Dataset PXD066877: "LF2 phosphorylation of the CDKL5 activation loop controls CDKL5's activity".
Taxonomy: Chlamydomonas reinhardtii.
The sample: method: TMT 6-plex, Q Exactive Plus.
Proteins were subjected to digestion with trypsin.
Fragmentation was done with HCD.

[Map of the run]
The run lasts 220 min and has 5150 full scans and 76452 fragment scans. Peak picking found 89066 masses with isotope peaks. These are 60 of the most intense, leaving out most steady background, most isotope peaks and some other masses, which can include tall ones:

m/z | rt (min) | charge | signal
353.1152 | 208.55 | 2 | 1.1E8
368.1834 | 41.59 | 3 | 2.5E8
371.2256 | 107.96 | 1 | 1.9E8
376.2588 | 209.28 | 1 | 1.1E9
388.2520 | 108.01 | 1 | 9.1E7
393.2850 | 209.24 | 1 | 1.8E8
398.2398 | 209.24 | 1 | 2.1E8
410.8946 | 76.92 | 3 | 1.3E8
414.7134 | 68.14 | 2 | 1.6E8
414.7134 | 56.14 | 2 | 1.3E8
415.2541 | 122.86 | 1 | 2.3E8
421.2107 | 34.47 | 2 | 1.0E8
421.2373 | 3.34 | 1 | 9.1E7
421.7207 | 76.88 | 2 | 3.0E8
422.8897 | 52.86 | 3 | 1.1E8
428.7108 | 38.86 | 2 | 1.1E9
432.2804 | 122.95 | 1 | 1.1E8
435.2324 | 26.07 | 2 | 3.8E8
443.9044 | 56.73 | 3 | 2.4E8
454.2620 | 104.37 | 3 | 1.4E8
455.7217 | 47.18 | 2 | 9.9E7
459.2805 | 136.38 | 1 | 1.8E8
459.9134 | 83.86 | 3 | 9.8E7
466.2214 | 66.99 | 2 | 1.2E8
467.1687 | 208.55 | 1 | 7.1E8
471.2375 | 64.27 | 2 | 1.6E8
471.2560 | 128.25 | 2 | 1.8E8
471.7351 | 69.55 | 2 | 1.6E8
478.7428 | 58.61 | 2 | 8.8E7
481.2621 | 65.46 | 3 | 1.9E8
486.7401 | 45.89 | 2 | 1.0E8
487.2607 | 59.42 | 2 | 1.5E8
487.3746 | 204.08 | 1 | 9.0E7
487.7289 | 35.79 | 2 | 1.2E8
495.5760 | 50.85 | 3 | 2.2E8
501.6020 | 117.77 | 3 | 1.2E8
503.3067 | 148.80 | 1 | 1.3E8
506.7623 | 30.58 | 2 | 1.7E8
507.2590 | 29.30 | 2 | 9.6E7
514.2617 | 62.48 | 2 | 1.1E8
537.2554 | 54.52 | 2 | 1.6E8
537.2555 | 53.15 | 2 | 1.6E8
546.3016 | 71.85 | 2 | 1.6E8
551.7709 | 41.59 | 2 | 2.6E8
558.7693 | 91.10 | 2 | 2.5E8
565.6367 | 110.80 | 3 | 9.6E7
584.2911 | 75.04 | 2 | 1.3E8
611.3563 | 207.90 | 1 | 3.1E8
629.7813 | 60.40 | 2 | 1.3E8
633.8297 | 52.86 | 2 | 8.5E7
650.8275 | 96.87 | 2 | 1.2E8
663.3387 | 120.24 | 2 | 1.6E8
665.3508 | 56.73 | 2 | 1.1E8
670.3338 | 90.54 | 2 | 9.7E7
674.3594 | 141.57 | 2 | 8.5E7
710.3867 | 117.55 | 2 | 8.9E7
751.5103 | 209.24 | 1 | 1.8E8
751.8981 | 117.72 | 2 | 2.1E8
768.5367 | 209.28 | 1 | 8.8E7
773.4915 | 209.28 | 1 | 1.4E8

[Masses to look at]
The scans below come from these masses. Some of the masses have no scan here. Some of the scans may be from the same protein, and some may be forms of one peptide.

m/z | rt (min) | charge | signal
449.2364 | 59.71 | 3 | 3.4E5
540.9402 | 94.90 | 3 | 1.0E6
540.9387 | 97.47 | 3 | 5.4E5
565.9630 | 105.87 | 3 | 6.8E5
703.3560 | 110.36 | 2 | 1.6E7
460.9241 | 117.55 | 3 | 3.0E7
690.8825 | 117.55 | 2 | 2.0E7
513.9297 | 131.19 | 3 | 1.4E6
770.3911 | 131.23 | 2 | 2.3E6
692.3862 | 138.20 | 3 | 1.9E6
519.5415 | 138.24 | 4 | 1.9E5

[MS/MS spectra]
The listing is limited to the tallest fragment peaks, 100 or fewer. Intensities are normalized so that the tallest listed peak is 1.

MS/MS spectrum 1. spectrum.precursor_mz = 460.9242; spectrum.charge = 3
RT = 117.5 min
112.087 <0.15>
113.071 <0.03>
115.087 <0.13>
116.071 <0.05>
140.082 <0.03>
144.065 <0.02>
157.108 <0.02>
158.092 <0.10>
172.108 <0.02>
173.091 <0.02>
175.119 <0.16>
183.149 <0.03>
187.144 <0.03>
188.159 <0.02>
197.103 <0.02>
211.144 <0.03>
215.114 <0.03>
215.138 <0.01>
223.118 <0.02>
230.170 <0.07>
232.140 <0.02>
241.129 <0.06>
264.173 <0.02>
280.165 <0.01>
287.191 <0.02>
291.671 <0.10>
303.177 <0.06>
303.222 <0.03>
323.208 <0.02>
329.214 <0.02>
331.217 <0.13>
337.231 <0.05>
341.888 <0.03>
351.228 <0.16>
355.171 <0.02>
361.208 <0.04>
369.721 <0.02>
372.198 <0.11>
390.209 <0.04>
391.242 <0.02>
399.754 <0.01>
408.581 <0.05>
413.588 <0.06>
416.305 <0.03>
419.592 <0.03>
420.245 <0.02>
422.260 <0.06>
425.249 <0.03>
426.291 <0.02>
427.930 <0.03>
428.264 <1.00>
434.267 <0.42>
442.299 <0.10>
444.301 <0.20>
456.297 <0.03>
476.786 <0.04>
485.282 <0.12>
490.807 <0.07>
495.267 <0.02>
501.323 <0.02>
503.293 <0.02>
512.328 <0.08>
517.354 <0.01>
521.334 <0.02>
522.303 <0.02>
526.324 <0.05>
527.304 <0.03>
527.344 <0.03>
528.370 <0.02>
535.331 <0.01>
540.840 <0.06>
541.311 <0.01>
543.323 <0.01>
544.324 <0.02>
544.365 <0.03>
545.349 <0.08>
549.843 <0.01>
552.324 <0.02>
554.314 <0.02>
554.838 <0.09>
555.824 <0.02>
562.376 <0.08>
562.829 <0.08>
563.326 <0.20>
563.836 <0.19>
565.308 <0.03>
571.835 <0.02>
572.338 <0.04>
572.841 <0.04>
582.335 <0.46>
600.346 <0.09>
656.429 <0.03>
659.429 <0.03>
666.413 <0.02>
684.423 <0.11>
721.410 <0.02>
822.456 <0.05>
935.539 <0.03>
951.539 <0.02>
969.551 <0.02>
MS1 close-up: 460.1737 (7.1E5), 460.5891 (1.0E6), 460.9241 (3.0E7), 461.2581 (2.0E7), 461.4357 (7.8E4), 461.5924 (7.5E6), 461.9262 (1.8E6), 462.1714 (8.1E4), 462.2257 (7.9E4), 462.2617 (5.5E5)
Best match: [+229.1629]-TLTRPLS[+79.9663]AGR 0.99
Protein: Uncharacterized protein (CHLRE_05g243801v5, A0A2K3DSB2)
Fragment matches: 175.119 -> y(1); 232.140 -> y(2); 303.177 -> y(3); 331.217 -> b(1); 444.301 -> b(2); 545.349 -> b(3); 351.228 -> b(4)²⁺; 399.754 -> b(5)²⁺; 456.297 -> b(6)²⁺; 157.108 -> y(1)-H2O; 158.092 -> y(1)-NH3; 215.114 -> y(2)-NH3; 372.198 -> y(4)-H3PO4; 485.282 -> y(5)-H3PO4; 582.335 -> y(6)-H3PO4; 291.671 -> y(6)-H3PO4²⁺; 369.721 -> y(7)-H3PO4²⁺; 420.245 -> y(8)-H3PO4²⁺; 476.786 -> y(9)-H3PO4²⁺; 426.291 -> b(2)-H2O; 684.423 -> b(4)-NH3; 391.242 -> b(5)-NH3²⁺; 490.807 -> b(7)-H3PO4²⁺; 526.324 -> b(8)-H3PO4²⁺; 554.838 -> b(9)-H3PO4²⁺; 303.222 -> a(1); 416.305 -> a(2); 517.354 -> a(3); 428.264 -> precursor-H3PO4³⁺; 183.149 -> internal PL-CO; 187.144 -> internal LT-CO; 211.144 -> internal PL; 215.138 -> internal LT; 112.087 -> Imm-R-NH3; 230.170 -> cleaved tag

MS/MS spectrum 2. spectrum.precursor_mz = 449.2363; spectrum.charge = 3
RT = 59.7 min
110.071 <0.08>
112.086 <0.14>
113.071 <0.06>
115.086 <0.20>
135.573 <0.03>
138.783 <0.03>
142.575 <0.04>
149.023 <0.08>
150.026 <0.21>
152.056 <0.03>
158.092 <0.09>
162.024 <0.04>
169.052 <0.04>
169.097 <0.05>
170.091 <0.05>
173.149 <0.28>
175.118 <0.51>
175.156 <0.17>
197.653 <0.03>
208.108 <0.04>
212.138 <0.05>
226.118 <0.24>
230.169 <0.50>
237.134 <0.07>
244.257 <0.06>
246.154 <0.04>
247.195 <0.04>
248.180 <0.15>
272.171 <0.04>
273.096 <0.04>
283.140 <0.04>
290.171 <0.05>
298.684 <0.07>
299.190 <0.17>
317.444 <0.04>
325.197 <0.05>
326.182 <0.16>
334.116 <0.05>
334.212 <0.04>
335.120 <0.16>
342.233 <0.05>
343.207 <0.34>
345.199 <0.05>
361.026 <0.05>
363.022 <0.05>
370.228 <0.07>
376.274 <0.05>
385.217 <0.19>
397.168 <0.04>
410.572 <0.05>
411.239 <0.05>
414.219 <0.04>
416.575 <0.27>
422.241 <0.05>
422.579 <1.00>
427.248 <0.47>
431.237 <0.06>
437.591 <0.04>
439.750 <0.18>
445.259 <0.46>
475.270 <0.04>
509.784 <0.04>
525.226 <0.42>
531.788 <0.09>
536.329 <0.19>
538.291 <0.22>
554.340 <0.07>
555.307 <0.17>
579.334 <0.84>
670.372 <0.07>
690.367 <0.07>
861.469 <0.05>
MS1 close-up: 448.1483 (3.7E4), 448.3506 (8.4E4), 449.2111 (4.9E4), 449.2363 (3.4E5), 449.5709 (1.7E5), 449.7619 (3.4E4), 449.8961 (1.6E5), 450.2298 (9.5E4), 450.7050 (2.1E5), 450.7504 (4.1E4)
Best match: [+229.1629]-S[+79.9663]AGPQPRPAR 0.99
Protein: Uncharacterized protein (CHLRE_05g243801v5, A0A2K3DSB2)
Fragment matches: 175.118 -> y(1); 246.154 -> y(2); 343.207 -> y(3); 298.684 -> y(5)²⁺; 411.239 -> y(7)²⁺; 439.750 -> y(8)²⁺; 475.270 -> y(9)²⁺; 397.168 -> b(1); 525.226 -> b(3); 158.092 -> y(1)-NH3; 325.197 -> y(3)-H2O; 326.182 -> y(3)-NH3; 579.334 -> y(5)-NH3; 290.171 -> y(5)-NH3²⁺; 861.469 -> y(8)-NH3; 431.237 -> y(8)-NH3²⁺; 370.228 -> b(2)-H3PO4; 427.248 -> b(3)-H3PO4; 416.575 -> precursor-H3PO4³⁺; 226.118 -> internal AGP; 283.140 -> internal GPQ; 112.086 -> Imm-R-NH3; 230.169 -> cleaved tag

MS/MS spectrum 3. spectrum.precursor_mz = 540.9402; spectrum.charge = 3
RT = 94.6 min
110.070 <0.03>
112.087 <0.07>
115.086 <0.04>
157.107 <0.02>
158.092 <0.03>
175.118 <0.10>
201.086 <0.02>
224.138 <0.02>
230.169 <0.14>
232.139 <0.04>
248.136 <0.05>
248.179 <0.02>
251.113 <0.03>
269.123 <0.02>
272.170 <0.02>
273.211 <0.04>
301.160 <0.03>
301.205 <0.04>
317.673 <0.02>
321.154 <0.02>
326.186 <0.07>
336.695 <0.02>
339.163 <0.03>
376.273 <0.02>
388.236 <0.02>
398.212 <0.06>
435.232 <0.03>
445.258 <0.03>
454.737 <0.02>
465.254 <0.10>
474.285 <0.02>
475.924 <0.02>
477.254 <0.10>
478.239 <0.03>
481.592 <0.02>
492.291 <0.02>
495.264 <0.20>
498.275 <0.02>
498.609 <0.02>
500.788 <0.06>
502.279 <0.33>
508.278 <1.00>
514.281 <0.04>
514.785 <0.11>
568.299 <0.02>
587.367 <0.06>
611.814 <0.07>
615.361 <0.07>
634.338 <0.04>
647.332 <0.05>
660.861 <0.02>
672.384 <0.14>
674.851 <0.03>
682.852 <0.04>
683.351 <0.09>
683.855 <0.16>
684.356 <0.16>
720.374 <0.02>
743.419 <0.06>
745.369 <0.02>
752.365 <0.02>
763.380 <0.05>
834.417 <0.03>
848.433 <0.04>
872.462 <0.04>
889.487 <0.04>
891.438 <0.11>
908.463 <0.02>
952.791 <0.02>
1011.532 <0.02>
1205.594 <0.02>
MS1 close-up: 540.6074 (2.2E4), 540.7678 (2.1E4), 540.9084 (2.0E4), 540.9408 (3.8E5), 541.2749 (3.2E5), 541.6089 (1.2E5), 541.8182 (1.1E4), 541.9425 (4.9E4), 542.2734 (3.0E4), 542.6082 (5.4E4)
Best match: [+229.1629]-ASGGIGAERPPS[+79.9663]GR 0.99
Protein: Uncharacterized protein (CHLRE_05g243801v5, A0A2K3DSB2)
Fragment matches: 175.118 -> y(1); 232.139 -> y(2); 301.205 -> b(1); 388.236 -> b(2); 445.258 -> b(3); 502.279 -> b(4); 615.361 -> b(5); 672.384 -> b(6); 743.419 -> b(7); 872.462 -> b(8); 514.785 -> b(9)²⁺; 157.107 -> y(1)-H2O; 158.092 -> y(1)-NH3; 301.160 -> y(3)-H3PO4; 398.212 -> y(4)-H3PO4; 495.264 -> y(5)-H3PO4; 248.136 -> y(5)-H3PO4²⁺; 326.186 -> y(6)-H3PO4²⁺; 908.463 -> y(9)-H3PO4; 454.737 -> y(9)-H3PO4²⁺; 568.299 -> y(12)-H3PO4²⁺; 611.814 -> y(13)-H3PO4²⁺; 1011.532 -> b(9)-NH3; 674.851 -> b(13)-H3PO4²⁺; 273.211 -> a(1); 474.285 -> a(4); 587.367 -> a(5); 508.278 -> precursor-H3PO4³⁺; 201.086 -> internal AE; 112.087 -> Imm-R-NH3; 230.169 -> cleaved tag

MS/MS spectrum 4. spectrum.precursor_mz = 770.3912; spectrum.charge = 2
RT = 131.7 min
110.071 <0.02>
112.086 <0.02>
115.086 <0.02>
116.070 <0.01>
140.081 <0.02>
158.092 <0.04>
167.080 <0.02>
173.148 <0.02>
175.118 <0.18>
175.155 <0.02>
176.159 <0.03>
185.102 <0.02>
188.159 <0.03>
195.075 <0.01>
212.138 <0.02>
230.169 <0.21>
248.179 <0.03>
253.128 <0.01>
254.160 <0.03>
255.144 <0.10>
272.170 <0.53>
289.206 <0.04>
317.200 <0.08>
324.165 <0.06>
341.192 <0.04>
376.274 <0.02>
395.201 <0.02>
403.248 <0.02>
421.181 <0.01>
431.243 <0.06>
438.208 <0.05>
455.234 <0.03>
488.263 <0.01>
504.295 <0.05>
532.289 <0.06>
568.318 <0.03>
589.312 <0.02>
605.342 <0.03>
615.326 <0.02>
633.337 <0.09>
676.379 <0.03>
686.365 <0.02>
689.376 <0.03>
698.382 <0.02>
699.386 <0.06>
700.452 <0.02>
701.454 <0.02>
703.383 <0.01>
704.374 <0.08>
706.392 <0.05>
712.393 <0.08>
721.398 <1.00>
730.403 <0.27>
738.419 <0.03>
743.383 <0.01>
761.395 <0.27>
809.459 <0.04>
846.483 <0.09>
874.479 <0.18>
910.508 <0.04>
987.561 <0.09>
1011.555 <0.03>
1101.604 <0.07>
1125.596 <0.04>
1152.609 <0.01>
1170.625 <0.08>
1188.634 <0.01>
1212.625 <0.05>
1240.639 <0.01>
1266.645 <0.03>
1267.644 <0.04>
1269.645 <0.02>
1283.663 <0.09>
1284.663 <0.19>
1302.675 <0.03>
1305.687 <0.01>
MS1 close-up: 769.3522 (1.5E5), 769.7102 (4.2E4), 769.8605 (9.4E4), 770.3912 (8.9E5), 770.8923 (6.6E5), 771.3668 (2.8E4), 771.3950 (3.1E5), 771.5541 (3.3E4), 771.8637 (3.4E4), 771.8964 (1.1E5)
Best match: [+229.1629]-SNTTAGILNS[+79.9663]PR 0.99
Protein: Uncharacterized protein (CHLRE_05g243801v5, A0A2K3DSB2)
Fragment matches: 175.118 -> y(1); 272.170 -> y(2); 317.200 -> b(1); 431.243 -> b(2); 532.289 -> b(3); 633.337 -> b(4); 704.374 -> b(5); 761.395 -> b(6); 874.479 -> b(7); 987.561 -> b(8); 1101.604 -> b(9); 158.092 -> y(1)-NH3; 254.160 -> y(2)-H2O; 255.144 -> y(2)-NH3; 341.192 -> y(3)-H3PO4; 455.234 -> y(4)-H3PO4; 568.318 -> y(5)-H3PO4; 738.419 -> y(7)-H3PO4; 809.459 -> y(8)-H3PO4; 910.508 -> y(9)-H3PO4; 1011.555 -> y(10)-H3PO4; 1125.596 -> y(11)-H3PO4; 615.326 -> b(4)-H2O; 686.365 -> b(5)-H2O; 743.383 -> b(6)-H2O; 1170.625 -> b(10)-H3PO4; 289.206 -> a(1); 403.248 -> a(2); 504.295 -> a(3); 605.342 -> a(4); 676.379 -> a(5); 846.483 -> a(7); 721.398 -> precursor-H3PO4²⁺; 112.086 -> Imm-R-NH3; 230.169 -> cleaved tag

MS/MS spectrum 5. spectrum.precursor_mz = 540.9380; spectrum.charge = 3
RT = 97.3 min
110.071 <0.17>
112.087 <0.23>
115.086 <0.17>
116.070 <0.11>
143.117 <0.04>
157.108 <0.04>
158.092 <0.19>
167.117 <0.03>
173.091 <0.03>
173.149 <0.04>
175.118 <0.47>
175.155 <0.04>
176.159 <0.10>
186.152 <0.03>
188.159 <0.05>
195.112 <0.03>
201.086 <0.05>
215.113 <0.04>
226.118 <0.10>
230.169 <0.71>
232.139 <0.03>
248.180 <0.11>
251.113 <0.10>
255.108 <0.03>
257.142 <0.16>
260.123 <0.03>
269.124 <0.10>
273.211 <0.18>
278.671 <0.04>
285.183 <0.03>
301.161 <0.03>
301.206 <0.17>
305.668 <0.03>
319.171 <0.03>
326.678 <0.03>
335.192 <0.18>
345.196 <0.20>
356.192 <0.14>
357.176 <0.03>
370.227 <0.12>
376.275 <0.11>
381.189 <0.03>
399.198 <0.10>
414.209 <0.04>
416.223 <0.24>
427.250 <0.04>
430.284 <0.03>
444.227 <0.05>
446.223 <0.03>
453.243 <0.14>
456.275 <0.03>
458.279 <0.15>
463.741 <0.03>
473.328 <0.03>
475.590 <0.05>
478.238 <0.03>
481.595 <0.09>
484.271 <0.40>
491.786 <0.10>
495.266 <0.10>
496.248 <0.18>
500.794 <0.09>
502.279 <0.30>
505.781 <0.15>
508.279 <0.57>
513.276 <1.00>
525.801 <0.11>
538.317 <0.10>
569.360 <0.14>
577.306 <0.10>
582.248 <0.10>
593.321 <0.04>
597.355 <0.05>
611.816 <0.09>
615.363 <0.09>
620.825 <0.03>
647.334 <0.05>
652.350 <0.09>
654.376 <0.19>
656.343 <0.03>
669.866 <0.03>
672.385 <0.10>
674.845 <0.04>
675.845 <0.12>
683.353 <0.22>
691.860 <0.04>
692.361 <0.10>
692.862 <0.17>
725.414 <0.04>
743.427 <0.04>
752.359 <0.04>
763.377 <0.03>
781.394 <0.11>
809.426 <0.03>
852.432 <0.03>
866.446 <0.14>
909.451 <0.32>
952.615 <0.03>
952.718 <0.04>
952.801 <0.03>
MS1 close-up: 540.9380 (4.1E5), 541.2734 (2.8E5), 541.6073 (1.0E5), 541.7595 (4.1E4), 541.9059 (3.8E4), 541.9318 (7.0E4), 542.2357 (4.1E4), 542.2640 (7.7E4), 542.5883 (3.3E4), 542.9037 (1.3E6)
Same precursor as scan 3, but 3 min later. A modification may sit on another residue here, which would move the fragments between the two sites. Recurring here: that scan's b(1), y(1) and y(2).
Best match: [+229.1629]-AS[+79.9663]GGIGAERPPSGR 0.99
Protein: Uncharacterized protein (CHLRE_05g243801v5, A0A2K3DSB2)
Fragment matches: 175.118 -> y(1); 232.139 -> y(2); 319.171 -> y(3); 416.223 -> y(4); 513.276 -> y(5); 257.142 -> y(5)²⁺; 335.192 -> y(6)²⁺; 463.741 -> y(9)²⁺; 577.306 -> y(12)²⁺; 301.206 -> b(1); 582.248 -> b(4); 157.108 -> y(1)-H2O; 158.092 -> y(1)-NH3; 215.113 -> y(2)-NH3; 301.161 -> y(3)-H2O; 399.198 -> y(4)-NH3; 495.266 -> y(5)-H2O; 496.248 -> y(5)-NH3; 652.350 -> y(6)-NH3; 326.678 -> y(6)-NH3²⁺; 781.394 -> y(7)-NH3; 852.432 -> y(8)-NH3; 909.451 -> y(9)-NH3; 611.816 -> y(13)-H3PO4²⁺; 370.227 -> b(2)-H3PO4; 427.250 -> b(3)-H3PO4; 484.271 -> b(4)-H3PO4; 597.355 -> b(5)-H3PO4; 654.376 -> b(6)-H3PO4; 725.414 -> b(7)-H3PO4; 505.781 -> b(9)-H3PO4²⁺; 273.211 -> a(1); 508.279 -> precursor-H3PO4³⁺; 167.117 -> internal PP-CO; 173.091 -> internal AE-CO; 195.112 -> internal PP; 201.086 -> internal AE; 414.209 -> internal GAER; 112.087 -> Imm-R-NH3; 230.169 -> cleaved tag

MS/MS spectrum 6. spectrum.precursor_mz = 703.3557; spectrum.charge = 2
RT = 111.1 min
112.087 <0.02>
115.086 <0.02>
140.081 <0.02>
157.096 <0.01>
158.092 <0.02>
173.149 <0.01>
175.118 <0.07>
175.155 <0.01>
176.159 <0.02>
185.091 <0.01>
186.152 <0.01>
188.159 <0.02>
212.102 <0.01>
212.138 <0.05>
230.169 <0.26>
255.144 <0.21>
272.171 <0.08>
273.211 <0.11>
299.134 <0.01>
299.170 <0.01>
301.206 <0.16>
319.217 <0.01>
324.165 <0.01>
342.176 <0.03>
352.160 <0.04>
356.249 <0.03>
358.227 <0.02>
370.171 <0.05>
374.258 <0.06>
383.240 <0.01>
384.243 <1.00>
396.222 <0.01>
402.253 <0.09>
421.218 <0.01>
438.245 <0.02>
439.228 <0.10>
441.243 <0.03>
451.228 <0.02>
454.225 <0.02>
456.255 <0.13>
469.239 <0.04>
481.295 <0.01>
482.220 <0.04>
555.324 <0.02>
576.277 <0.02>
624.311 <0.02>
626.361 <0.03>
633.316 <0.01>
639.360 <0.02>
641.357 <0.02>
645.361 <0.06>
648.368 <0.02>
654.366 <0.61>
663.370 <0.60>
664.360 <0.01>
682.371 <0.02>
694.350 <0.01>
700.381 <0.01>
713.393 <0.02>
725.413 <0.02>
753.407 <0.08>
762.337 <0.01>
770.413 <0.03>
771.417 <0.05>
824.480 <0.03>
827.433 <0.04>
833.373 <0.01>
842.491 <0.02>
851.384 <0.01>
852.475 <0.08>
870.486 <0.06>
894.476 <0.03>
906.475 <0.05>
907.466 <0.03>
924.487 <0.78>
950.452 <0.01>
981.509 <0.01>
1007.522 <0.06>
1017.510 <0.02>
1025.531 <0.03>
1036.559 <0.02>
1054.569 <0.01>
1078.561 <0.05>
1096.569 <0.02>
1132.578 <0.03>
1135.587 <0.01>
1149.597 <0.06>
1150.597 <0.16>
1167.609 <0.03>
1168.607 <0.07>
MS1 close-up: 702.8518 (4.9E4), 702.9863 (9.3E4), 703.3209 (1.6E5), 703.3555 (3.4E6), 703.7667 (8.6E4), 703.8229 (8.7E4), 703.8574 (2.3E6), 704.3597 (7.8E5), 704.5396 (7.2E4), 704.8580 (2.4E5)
Best match: [+229.1629]-AT[+79.9663]PGGSAVPSPR 0.99
Protein: Uncharacterized protein (CHLRE_05g243801v5, A0A2K3DSB2)
Fragment matches: 175.118 -> y(1); 272.171 -> y(2); 456.255 -> y(4); 555.324 -> y(5); 626.361 -> y(6); 713.393 -> y(7); 770.413 -> y(8); 827.433 -> y(9); 924.487 -> y(10); 301.206 -> b(1); 482.220 -> b(2); 851.384 -> b(7); 950.452 -> b(8); 158.092 -> y(1)-NH3; 255.144 -> y(2)-NH3; 342.176 -> y(3)-NH3; 438.245 -> y(4)-H2O; 439.228 -> y(4)-NH3; 906.475 -> y(10)-H2O; 907.466 -> y(10)-NH3; 1007.522 -> y(11)-H3PO4; 384.243 -> b(2)-H3PO4; 481.295 -> b(3)-H3PO4; 682.371 -> b(6)-H3PO4; 762.337 -> b(6)-H2O; 753.407 -> b(7)-H3PO4; 833.373 -> b(7)-H2O; 852.475 -> b(8)-H3PO4; 1036.559 -> b(10)-H3PO4; 273.211 -> a(1); 454.225 -> a(2); 654.366 -> precursor-H3PO4²⁺; 694.350 -> precursor-H2O²⁺; 157.096 -> internal PS-CO; 185.091 -> internal PS; 212.102 -> internal PGG; 299.134 -> internal PGGS; 370.171 -> internal PGGSA; 469.239 -> internal PGGSAV; 112.087 -> Imm-R-NH3; 230.169 -> cleaved tag

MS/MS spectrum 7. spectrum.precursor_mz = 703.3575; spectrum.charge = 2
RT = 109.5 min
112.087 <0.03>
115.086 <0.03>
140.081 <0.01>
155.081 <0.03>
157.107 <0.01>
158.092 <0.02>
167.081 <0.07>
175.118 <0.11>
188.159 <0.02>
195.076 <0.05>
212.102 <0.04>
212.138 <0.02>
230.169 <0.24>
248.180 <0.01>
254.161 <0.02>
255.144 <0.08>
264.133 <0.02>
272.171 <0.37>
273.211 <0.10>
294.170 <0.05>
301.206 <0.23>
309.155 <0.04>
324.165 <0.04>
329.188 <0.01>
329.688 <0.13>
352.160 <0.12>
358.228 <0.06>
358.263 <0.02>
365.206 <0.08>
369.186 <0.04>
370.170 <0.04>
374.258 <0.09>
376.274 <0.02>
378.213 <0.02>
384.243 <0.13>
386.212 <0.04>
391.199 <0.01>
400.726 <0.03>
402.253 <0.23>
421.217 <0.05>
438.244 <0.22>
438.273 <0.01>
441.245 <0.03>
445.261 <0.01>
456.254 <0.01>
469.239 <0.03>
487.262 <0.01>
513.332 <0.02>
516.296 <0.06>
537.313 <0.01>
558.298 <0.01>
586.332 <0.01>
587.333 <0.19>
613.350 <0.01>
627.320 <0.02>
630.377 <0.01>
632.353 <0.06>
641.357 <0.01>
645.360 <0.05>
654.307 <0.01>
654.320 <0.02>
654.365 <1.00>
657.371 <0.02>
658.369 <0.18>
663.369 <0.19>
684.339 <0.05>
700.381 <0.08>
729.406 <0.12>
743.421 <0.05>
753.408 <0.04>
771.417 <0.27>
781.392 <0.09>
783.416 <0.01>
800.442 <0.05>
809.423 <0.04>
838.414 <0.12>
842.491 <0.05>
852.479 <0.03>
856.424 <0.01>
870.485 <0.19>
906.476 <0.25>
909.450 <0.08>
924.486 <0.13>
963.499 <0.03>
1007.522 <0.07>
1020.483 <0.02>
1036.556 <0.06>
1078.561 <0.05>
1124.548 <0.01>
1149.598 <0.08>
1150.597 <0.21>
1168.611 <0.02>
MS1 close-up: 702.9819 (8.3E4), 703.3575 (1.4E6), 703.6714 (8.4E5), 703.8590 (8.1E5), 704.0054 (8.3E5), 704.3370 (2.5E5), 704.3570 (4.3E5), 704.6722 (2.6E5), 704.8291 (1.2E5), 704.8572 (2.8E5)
Same precursor as scan 6, but 2 min earlier. A modification may sit on another residue here, which would move the fragments between the two sites. Shared peaks include that scan's b(1), y(1) and y(2).
Best match: [+229.1629]-ATPGGSAVPS[+79.9663]PR 0.99
Protein: Uncharacterized protein (CHLRE_05g243801v5, A0A2K3DSB2)
Fragment matches: 175.118 -> y(1); 272.171 -> y(2); 301.206 -> b(1); 402.253 -> b(2); 613.350 -> b(5); 700.381 -> b(6); 771.417 -> b(7); 870.485 -> b(8); 157.107 -> y(1)-H2O; 158.092 -> y(1)-NH3; 254.161 -> y(2)-H2O; 255.144 -> y(2)-NH3; 438.244 -> y(4)-H3PO4; 537.313 -> y(5)-H3PO4; 809.423 -> y(9)-H3PO4; 906.476 -> y(10)-H3PO4; 1007.522 -> y(11)-H3PO4; 384.243 -> b(2)-H2O; 753.408 -> b(7)-H2O; 852.479 -> b(8)-H2O; 1036.556 -> b(10)-H3PO4; 273.211 -> a(1); 374.258 -> a(2); 743.421 -> a(7); 842.491 -> a(8); 654.365 -> precursor-H3PO4²⁺; 155.081 -> internal PG; 212.102 -> internal PGG; 370.170 -> internal PGGSA; 469.239 -> internal PGGSAV; 112.087 -> Imm-R-NH3; 230.169 -> cleaved tag

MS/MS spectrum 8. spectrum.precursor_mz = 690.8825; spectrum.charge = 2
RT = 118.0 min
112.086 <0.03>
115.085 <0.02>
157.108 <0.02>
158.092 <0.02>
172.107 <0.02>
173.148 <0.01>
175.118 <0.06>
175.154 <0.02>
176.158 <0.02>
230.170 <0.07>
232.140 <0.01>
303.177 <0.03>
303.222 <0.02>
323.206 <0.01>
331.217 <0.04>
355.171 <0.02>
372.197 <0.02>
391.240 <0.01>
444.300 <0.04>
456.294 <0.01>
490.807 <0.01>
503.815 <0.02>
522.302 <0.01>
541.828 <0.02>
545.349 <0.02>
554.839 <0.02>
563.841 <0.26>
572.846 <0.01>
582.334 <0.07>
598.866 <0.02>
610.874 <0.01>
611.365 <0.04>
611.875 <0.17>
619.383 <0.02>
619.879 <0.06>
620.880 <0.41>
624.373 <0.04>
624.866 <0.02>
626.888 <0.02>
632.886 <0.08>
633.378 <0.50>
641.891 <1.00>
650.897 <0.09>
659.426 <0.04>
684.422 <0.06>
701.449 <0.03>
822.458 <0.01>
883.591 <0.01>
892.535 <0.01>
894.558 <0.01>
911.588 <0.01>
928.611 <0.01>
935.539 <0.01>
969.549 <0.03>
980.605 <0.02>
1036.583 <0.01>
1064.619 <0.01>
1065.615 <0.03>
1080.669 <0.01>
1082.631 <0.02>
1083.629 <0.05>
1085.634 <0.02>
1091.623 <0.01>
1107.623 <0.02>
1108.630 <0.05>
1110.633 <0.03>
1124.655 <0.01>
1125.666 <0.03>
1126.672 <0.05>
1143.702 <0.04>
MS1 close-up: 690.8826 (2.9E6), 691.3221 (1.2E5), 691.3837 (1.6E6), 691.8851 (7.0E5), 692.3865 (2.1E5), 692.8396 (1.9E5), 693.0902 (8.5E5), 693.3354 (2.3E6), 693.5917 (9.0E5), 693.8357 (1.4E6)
Same neutral mass as scan 1, at another charge and at about the same time. The peaks in common include that scan's b(1), b(2), b(3), b(6)²⁺, y(1), y(2) and y(3).
Best match: [+229.1629]-TLTRPLS[+79.9663]AGR 0.99
Protein: Uncharacterized protein (CHLRE_05g243801v5, A0A2K3DSB2)
Fragment matches: 175.118 -> y(1); 232.140 -> y(2); 303.177 -> y(3); 331.217 -> b(1); 444.300 -> b(2); 545.349 -> b(3); 701.449 -> b(4); 911.588 -> b(6); 456.294 -> b(6)²⁺; 157.108 -> y(1)-H2O; 158.092 -> y(1)-NH3; 372.197 -> y(4)-H3PO4; 582.334 -> y(6)-H3PO4; 684.422 -> b(4)-NH3; 391.240 -> b(5)-NH3²⁺; 894.558 -> b(6)-NH3; 980.605 -> b(7)-H3PO4; 490.807 -> b(7)-H3PO4²⁺; 554.839 -> b(9)-H3PO4²⁺; 303.222 -> a(1); 883.591 -> a(6); 641.891 -> precursor-H3PO4²⁺; 112.086 -> Imm-R-NH3; 230.170 -> cleaved tag

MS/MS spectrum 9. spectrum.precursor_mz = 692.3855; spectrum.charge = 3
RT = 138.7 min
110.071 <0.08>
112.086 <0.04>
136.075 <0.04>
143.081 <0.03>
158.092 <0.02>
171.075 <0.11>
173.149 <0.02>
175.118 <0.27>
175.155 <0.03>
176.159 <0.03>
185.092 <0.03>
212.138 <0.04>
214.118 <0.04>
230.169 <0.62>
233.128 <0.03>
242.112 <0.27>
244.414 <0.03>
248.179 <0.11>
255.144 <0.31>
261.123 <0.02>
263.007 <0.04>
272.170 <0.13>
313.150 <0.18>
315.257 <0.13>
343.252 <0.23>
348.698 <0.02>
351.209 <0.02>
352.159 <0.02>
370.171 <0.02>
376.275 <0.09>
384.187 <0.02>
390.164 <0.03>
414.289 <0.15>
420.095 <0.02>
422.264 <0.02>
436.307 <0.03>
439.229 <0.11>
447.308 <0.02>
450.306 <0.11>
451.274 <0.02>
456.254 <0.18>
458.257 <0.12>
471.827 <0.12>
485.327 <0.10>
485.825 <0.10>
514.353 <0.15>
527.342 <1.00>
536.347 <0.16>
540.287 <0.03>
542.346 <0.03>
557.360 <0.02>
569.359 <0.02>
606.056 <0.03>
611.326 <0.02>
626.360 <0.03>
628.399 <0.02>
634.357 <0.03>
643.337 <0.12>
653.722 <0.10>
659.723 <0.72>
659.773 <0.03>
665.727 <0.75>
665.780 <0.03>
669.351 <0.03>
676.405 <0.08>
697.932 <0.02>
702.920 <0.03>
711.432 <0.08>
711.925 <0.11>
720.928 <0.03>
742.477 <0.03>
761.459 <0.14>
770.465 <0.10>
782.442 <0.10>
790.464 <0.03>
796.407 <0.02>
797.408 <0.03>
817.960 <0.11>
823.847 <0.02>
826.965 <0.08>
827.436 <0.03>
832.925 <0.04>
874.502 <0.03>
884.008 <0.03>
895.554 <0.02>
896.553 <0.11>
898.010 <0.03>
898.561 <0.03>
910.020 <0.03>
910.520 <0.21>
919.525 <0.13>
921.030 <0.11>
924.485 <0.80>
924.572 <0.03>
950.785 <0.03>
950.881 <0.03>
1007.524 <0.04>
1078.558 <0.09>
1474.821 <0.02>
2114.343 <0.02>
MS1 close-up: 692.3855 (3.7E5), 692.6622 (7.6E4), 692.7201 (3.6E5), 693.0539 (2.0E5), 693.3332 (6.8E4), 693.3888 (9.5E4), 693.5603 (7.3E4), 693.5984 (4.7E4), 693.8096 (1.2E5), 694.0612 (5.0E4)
Relative to scan 6, this peptide measures about 669.44 Da heavier. Recurring here: scan 6's y(1), y(2), y(4), y(6), y(9) and y(10).
Best match: [+229.1629]-IAAGK[+229.1629]AT[+79.9663]PGGSAVPSPR 0.99
Protein: Uncharacterized protein (CHLRE_05g243801v5, A0A2K3DSB2)
Fragment matches: 175.118 -> y(1); 272.170 -> y(2); 456.254 -> y(4); 626.360 -> y(6); 827.436 -> y(9); 924.485 -> y(10); 343.252 -> b(1); 414.289 -> b(2); 485.327 -> b(3); 542.346 -> b(4); 450.306 -> b(5)²⁺; 485.825 -> b(6)²⁺; 158.092 -> y(1)-NH3; 255.144 -> y(2)-NH3; 439.229 -> y(4)-NH3; 1007.524 -> y(11)-H3PO4; 1078.558 -> y(12)-H3PO4; 782.442 -> y(15)-H3PO4²⁺; 817.960 -> y(16)-H3PO4²⁺; 527.342 -> b(7)-H3PO4²⁺; 676.405 -> b(11)-H3PO4²⁺; 711.925 -> b(12)-H3PO4²⁺; 761.459 -> b(13)-H3PO4²⁺; 315.257 -> a(1); 514.353 -> a(4); 659.723 -> precursor-H3PO4³⁺; 143.081 -> internal AA; 185.092 -> internal PS; 370.171 -> internal PGGSA; 557.360 -> internal AAGK[+229.1629]; 112.086 -> Imm-R-NH3; 230.169 -> cleaved tag

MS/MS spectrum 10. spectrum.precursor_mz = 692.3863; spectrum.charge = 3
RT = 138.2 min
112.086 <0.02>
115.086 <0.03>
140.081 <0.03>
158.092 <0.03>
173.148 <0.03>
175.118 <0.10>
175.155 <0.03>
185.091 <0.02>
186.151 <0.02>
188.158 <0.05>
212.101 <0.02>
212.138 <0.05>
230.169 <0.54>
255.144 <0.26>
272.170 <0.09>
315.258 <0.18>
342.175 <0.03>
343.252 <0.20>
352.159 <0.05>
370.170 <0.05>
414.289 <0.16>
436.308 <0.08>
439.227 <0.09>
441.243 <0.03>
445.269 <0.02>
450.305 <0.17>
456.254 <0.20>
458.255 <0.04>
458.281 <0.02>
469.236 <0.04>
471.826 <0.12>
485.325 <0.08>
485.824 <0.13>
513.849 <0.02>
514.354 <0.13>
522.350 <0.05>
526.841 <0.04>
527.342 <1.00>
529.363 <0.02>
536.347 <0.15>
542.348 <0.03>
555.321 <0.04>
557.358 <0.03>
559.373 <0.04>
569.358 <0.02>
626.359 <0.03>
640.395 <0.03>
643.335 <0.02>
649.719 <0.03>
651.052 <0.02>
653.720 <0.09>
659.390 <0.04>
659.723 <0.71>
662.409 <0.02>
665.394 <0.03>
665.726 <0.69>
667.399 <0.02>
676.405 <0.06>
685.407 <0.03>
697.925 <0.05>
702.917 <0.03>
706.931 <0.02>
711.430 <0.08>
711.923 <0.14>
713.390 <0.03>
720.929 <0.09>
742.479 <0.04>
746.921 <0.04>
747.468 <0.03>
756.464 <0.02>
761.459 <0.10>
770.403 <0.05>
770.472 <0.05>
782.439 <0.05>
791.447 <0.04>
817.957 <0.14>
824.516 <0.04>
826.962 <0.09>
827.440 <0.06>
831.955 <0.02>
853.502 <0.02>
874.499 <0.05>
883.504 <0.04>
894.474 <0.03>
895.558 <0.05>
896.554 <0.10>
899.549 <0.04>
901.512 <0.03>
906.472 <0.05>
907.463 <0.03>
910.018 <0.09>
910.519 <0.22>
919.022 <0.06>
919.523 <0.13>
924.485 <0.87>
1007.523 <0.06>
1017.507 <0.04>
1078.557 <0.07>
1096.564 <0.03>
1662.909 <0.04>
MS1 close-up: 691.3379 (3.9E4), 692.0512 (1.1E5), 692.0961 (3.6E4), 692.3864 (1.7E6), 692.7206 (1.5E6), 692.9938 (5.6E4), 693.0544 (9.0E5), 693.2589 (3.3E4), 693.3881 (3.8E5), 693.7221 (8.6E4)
The same precursor as scan 9. The peaks in common include that scan's b(5)²⁺, b(6)²⁺, y(1), y(2), y(4), y(6), y(9) and y(10).
Best match: [+229.1629]-IAAGK[+229.1629]AT[+79.9663]PGGSAVPSPR 0.99
Protein: Uncharacterized protein (CHLRE_05g243801v5, A0A2K3DSB2)
Fragment matches: 175.118 -> y(1); 272.170 -> y(2); 456.254 -> y(4); 555.321 -> y(5); 626.359 -> y(6); 713.390 -> y(7); 827.440 -> y(9); 924.485 -> y(10); 343.252 -> b(1); 414.289 -> b(2); 485.325 -> b(3); 542.348 -> b(4); 450.305 -> b(5)²⁺; 485.824 -> b(6)²⁺; 158.092 -> y(1)-NH3; 255.144 -> y(2)-NH3; 342.175 -> y(3)-NH3; 439.227 -> y(4)-NH3; 906.472 -> y(10)-H2O; 907.463 -> y(10)-NH3; 1007.523 -> y(11)-H3PO4; 1078.557 -> y(12)-H3PO4; 746.921 -> y(14)-H3PO4²⁺; 782.439 -> y(15)-H3PO4²⁺; 817.957 -> y(16)-H3PO4²⁺; 527.342 -> b(7)-H3PO4²⁺; 676.405 -> b(11)-H3PO4²⁺; 711.923 -> b(12)-H3PO4²⁺; 761.459 -> b(13)-H3PO4²⁺; 853.502 -> b(15)-H3PO4²⁺; 315.258 -> a(1); 514.354 -> a(4); 659.723 -> precursor-H3PO4³⁺; 185.091 -> internal PS; 212.101 -> internal PGG; 370.170 -> internal PGGSA; 469.236 -> internal PGGSAV; 557.358 -> internal AAGK[+229.1629]; 112.086 -> Imm-R-NH3; 230.169 -> cleaved tag

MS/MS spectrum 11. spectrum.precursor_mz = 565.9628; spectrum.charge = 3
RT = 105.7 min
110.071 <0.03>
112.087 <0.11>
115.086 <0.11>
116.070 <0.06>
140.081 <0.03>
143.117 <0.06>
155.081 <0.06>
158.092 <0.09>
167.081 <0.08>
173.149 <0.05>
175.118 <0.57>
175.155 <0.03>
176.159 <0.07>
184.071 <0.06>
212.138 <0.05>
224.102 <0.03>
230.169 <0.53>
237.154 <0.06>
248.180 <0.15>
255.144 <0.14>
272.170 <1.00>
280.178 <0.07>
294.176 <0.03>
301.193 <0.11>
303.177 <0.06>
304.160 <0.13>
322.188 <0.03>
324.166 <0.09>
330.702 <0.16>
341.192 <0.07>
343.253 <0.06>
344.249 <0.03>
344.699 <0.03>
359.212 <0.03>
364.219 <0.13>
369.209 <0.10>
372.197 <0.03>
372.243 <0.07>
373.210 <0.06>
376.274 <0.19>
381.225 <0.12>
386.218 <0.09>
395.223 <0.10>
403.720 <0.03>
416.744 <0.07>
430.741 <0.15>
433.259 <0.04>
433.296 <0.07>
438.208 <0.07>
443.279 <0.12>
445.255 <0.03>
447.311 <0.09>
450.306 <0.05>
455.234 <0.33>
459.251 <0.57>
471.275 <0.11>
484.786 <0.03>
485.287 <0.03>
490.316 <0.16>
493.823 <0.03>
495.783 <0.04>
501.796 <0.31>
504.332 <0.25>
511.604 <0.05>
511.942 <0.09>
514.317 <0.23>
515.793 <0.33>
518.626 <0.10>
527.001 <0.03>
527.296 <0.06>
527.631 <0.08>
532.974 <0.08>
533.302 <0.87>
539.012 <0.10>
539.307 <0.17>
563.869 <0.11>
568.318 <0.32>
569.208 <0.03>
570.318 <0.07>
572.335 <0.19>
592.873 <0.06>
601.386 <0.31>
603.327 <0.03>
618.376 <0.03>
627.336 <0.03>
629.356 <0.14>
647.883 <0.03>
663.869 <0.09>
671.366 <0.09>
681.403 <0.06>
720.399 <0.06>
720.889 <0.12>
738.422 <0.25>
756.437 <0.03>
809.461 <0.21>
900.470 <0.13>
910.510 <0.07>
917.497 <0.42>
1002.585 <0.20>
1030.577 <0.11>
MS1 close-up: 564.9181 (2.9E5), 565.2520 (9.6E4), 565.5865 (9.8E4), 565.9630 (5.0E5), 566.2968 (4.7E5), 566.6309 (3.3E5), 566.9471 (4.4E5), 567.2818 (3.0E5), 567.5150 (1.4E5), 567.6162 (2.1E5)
Compared with scan 4, the neutral mass is about 156.10 Da heavier. Recurring here: that scan's y(1) and y(2). Moved by the same mass: that scan's b(6) to 917.497 (b(7) here), b(7) to 1030.577 (b(8) here).
Best match: [+229.1629]-RSNTTAGILNS[+79.9663]PR 0.99
Protein: Uncharacterized protein (CHLRE_05g243801v5, A0A2K3DSB2)
Fragment matches: 175.118 -> y(1); 272.170 -> y(2); 237.154 -> b(2)²⁺; 294.176 -> b(3)²⁺; 344.699 -> b(4)²⁺; 395.223 -> b(5)²⁺; 430.741 -> b(6)²⁺; 917.497 -> b(7); 459.251 -> b(7)²⁺; 1030.577 -> b(8); 515.793 -> b(8)²⁺; 572.335 -> b(9)²⁺; 629.356 -> b(10)²⁺; 158.092 -> y(1)-NH3; 255.144 -> y(2)-NH3; 341.192 -> y(3)-H3PO4; 455.234 -> y(4)-H3PO4; 568.318 -> y(5)-H3PO4; 681.403 -> y(6)-H3PO4; 738.422 -> y(7)-H3PO4; 809.461 -> y(8)-H3PO4; 910.510 -> y(9)-H3PO4; 570.318 -> b(3)-NH3; 671.366 -> b(4)-NH3; 386.218 -> b(5)-H2O²⁺; 900.470 -> b(7)-NH3; 663.869 -> b(11)-H3PO4²⁺; 1002.585 -> a(8); 533.302 -> precursor-H3PO4³⁺; 112.087 -> Imm-R-NH3; 230.169 -> cleaved tag

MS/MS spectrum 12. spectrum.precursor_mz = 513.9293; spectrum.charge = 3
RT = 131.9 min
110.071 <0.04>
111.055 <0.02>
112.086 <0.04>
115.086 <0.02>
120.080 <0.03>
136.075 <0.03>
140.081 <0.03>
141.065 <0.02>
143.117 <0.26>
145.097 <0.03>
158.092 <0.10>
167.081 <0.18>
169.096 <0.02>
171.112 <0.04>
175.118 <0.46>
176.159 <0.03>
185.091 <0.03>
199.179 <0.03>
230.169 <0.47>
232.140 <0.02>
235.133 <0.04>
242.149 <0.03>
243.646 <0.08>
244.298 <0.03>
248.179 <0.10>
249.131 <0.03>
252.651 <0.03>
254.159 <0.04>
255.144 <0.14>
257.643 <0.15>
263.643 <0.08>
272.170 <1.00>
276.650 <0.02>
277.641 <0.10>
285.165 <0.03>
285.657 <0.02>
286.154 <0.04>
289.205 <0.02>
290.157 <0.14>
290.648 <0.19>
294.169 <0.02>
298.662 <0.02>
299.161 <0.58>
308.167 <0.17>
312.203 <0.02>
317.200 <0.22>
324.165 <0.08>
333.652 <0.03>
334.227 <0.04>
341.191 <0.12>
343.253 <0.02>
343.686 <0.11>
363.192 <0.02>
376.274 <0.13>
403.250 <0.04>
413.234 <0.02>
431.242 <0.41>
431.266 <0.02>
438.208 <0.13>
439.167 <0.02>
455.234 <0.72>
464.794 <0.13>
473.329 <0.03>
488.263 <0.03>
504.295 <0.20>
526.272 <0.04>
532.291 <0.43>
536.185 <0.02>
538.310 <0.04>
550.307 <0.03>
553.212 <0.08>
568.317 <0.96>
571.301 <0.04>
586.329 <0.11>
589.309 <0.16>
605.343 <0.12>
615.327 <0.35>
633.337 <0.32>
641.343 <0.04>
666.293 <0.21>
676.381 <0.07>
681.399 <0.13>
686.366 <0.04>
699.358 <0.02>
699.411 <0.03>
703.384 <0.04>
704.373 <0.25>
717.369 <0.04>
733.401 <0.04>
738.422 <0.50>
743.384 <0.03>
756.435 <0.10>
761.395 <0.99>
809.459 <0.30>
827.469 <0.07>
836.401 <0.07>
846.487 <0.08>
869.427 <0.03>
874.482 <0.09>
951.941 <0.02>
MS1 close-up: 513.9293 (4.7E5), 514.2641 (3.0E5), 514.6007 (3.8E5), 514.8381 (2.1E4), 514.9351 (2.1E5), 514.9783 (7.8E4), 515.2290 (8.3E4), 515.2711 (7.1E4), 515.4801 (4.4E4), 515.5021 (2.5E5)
Same neutral mass as scan 4, in a different charge state and at about the same time. Recurring here: scan 4's b(2), b(3), b(4), b(5), b(6), b(7), y(1) and y(2).
Best match: [+229.1629]-SNTTAGILNS[+79.9663]PR 0.99
Protein: Uncharacterized protein (CHLRE_05g243801v5, A0A2K3DSB2)
Fragment matches: 175.118 -> y(1); 272.170 -> y(2); 439.167 -> y(3); 553.212 -> y(4); 666.293 -> y(5); 333.652 -> y(5)²⁺; 836.401 -> y(7); 317.200 -> b(1); 431.242 -> b(2); 532.291 -> b(3); 633.337 -> b(4); 704.373 -> b(5); 761.395 -> b(6); 874.482 -> b(7); 158.092 -> y(1)-NH3; 254.159 -> y(2)-H2O; 255.144 -> y(2)-NH3; 341.191 -> y(3)-H3PO4; 455.234 -> y(4)-H3PO4; 536.185 -> y(4)-NH3; 568.317 -> y(5)-H3PO4; 681.399 -> y(6)-H3PO4; 738.422 -> y(7)-H3PO4; 809.459 -> y(8)-H3PO4; 413.234 -> b(2)-H2O; 615.327 -> b(4)-H2O; 686.366 -> b(5)-H2O; 743.384 -> b(6)-H2O; 289.205 -> a(1); 403.250 -> a(2); 504.295 -> a(3); 605.343 -> a(4); 676.381 -> a(5); 733.401 -> a(6); 846.487 -> a(7); 143.117 -> internal GI-CO; 171.112 -> internal GI; 242.149 -> internal AGI; 112.086 -> Imm-R-NH3; 230.169 -> cleaved tag

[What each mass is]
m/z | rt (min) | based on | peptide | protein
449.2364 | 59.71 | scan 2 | [+229.1629]-S[+79.9663]AGPQPRPAR | Uncharacterized protein (A0A2K3DSB2)
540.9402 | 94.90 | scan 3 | [+229.1629]-ASGGIGAERPPS[+79.9663]GR | Uncharacterized protein (A0A2K3DSB2)
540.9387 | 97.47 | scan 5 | [+229.1629]-AS[+79.9663]GGIGAERPPSGR | Uncharacterized protein (A0A2K3DSB2)
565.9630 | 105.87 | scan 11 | [+229.1629]-RSNTTAGILNS[+79.9663]PR | Uncharacterized protein (A0A2K3DSB2)
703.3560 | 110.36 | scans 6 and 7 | [+229.1629]-AT[+79.9663]PGGSAVPSPR | Uncharacterized protein (A0A2K3DSB2)
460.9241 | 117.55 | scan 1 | [+229.1629]-TLTRPLS[+79.9663]AGR | Uncharacterized protein (A0A2K3DSB2)
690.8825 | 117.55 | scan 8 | [+229.1629]-TLTRPLS[+79.9663]AGR | Uncharacterized protein (A0A2K3DSB2)
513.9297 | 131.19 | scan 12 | [+229.1629]-SNTTAGILNS[+79.9663]PR | Uncharacterized protein (A0A2K3DSB2)
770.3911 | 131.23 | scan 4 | [+229.1629]-SNTTAGILNS[+79.9663]PR | Uncharacterized protein (A0A2K3DSB2)
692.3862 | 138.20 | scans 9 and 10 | [+229.1629]-IAAGK[+229.1629]AT[+79.9663]PGGSAVPSPR | Uncharacterized protein (A0A2K3DSB2)
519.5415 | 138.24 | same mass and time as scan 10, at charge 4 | [+229.1629]-IAAGK[+229.1629]AT[+79.9663]PGGSAVPSPR | Uncharacterized protein (A0A2K3DSB2)

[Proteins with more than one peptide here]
- Scans 1, 2, 3, 4, 5, 6, 7, 8, 9, 10, 11 and 12: 7 peptides of Uncharacterized protein (CHLRE_05g243801v5, A0A2K3DSB2). These scans cover residues 1110-1123, 1437-1453, 1506-1515, 1618-1630 and 1707-1716 of its 1772 residues.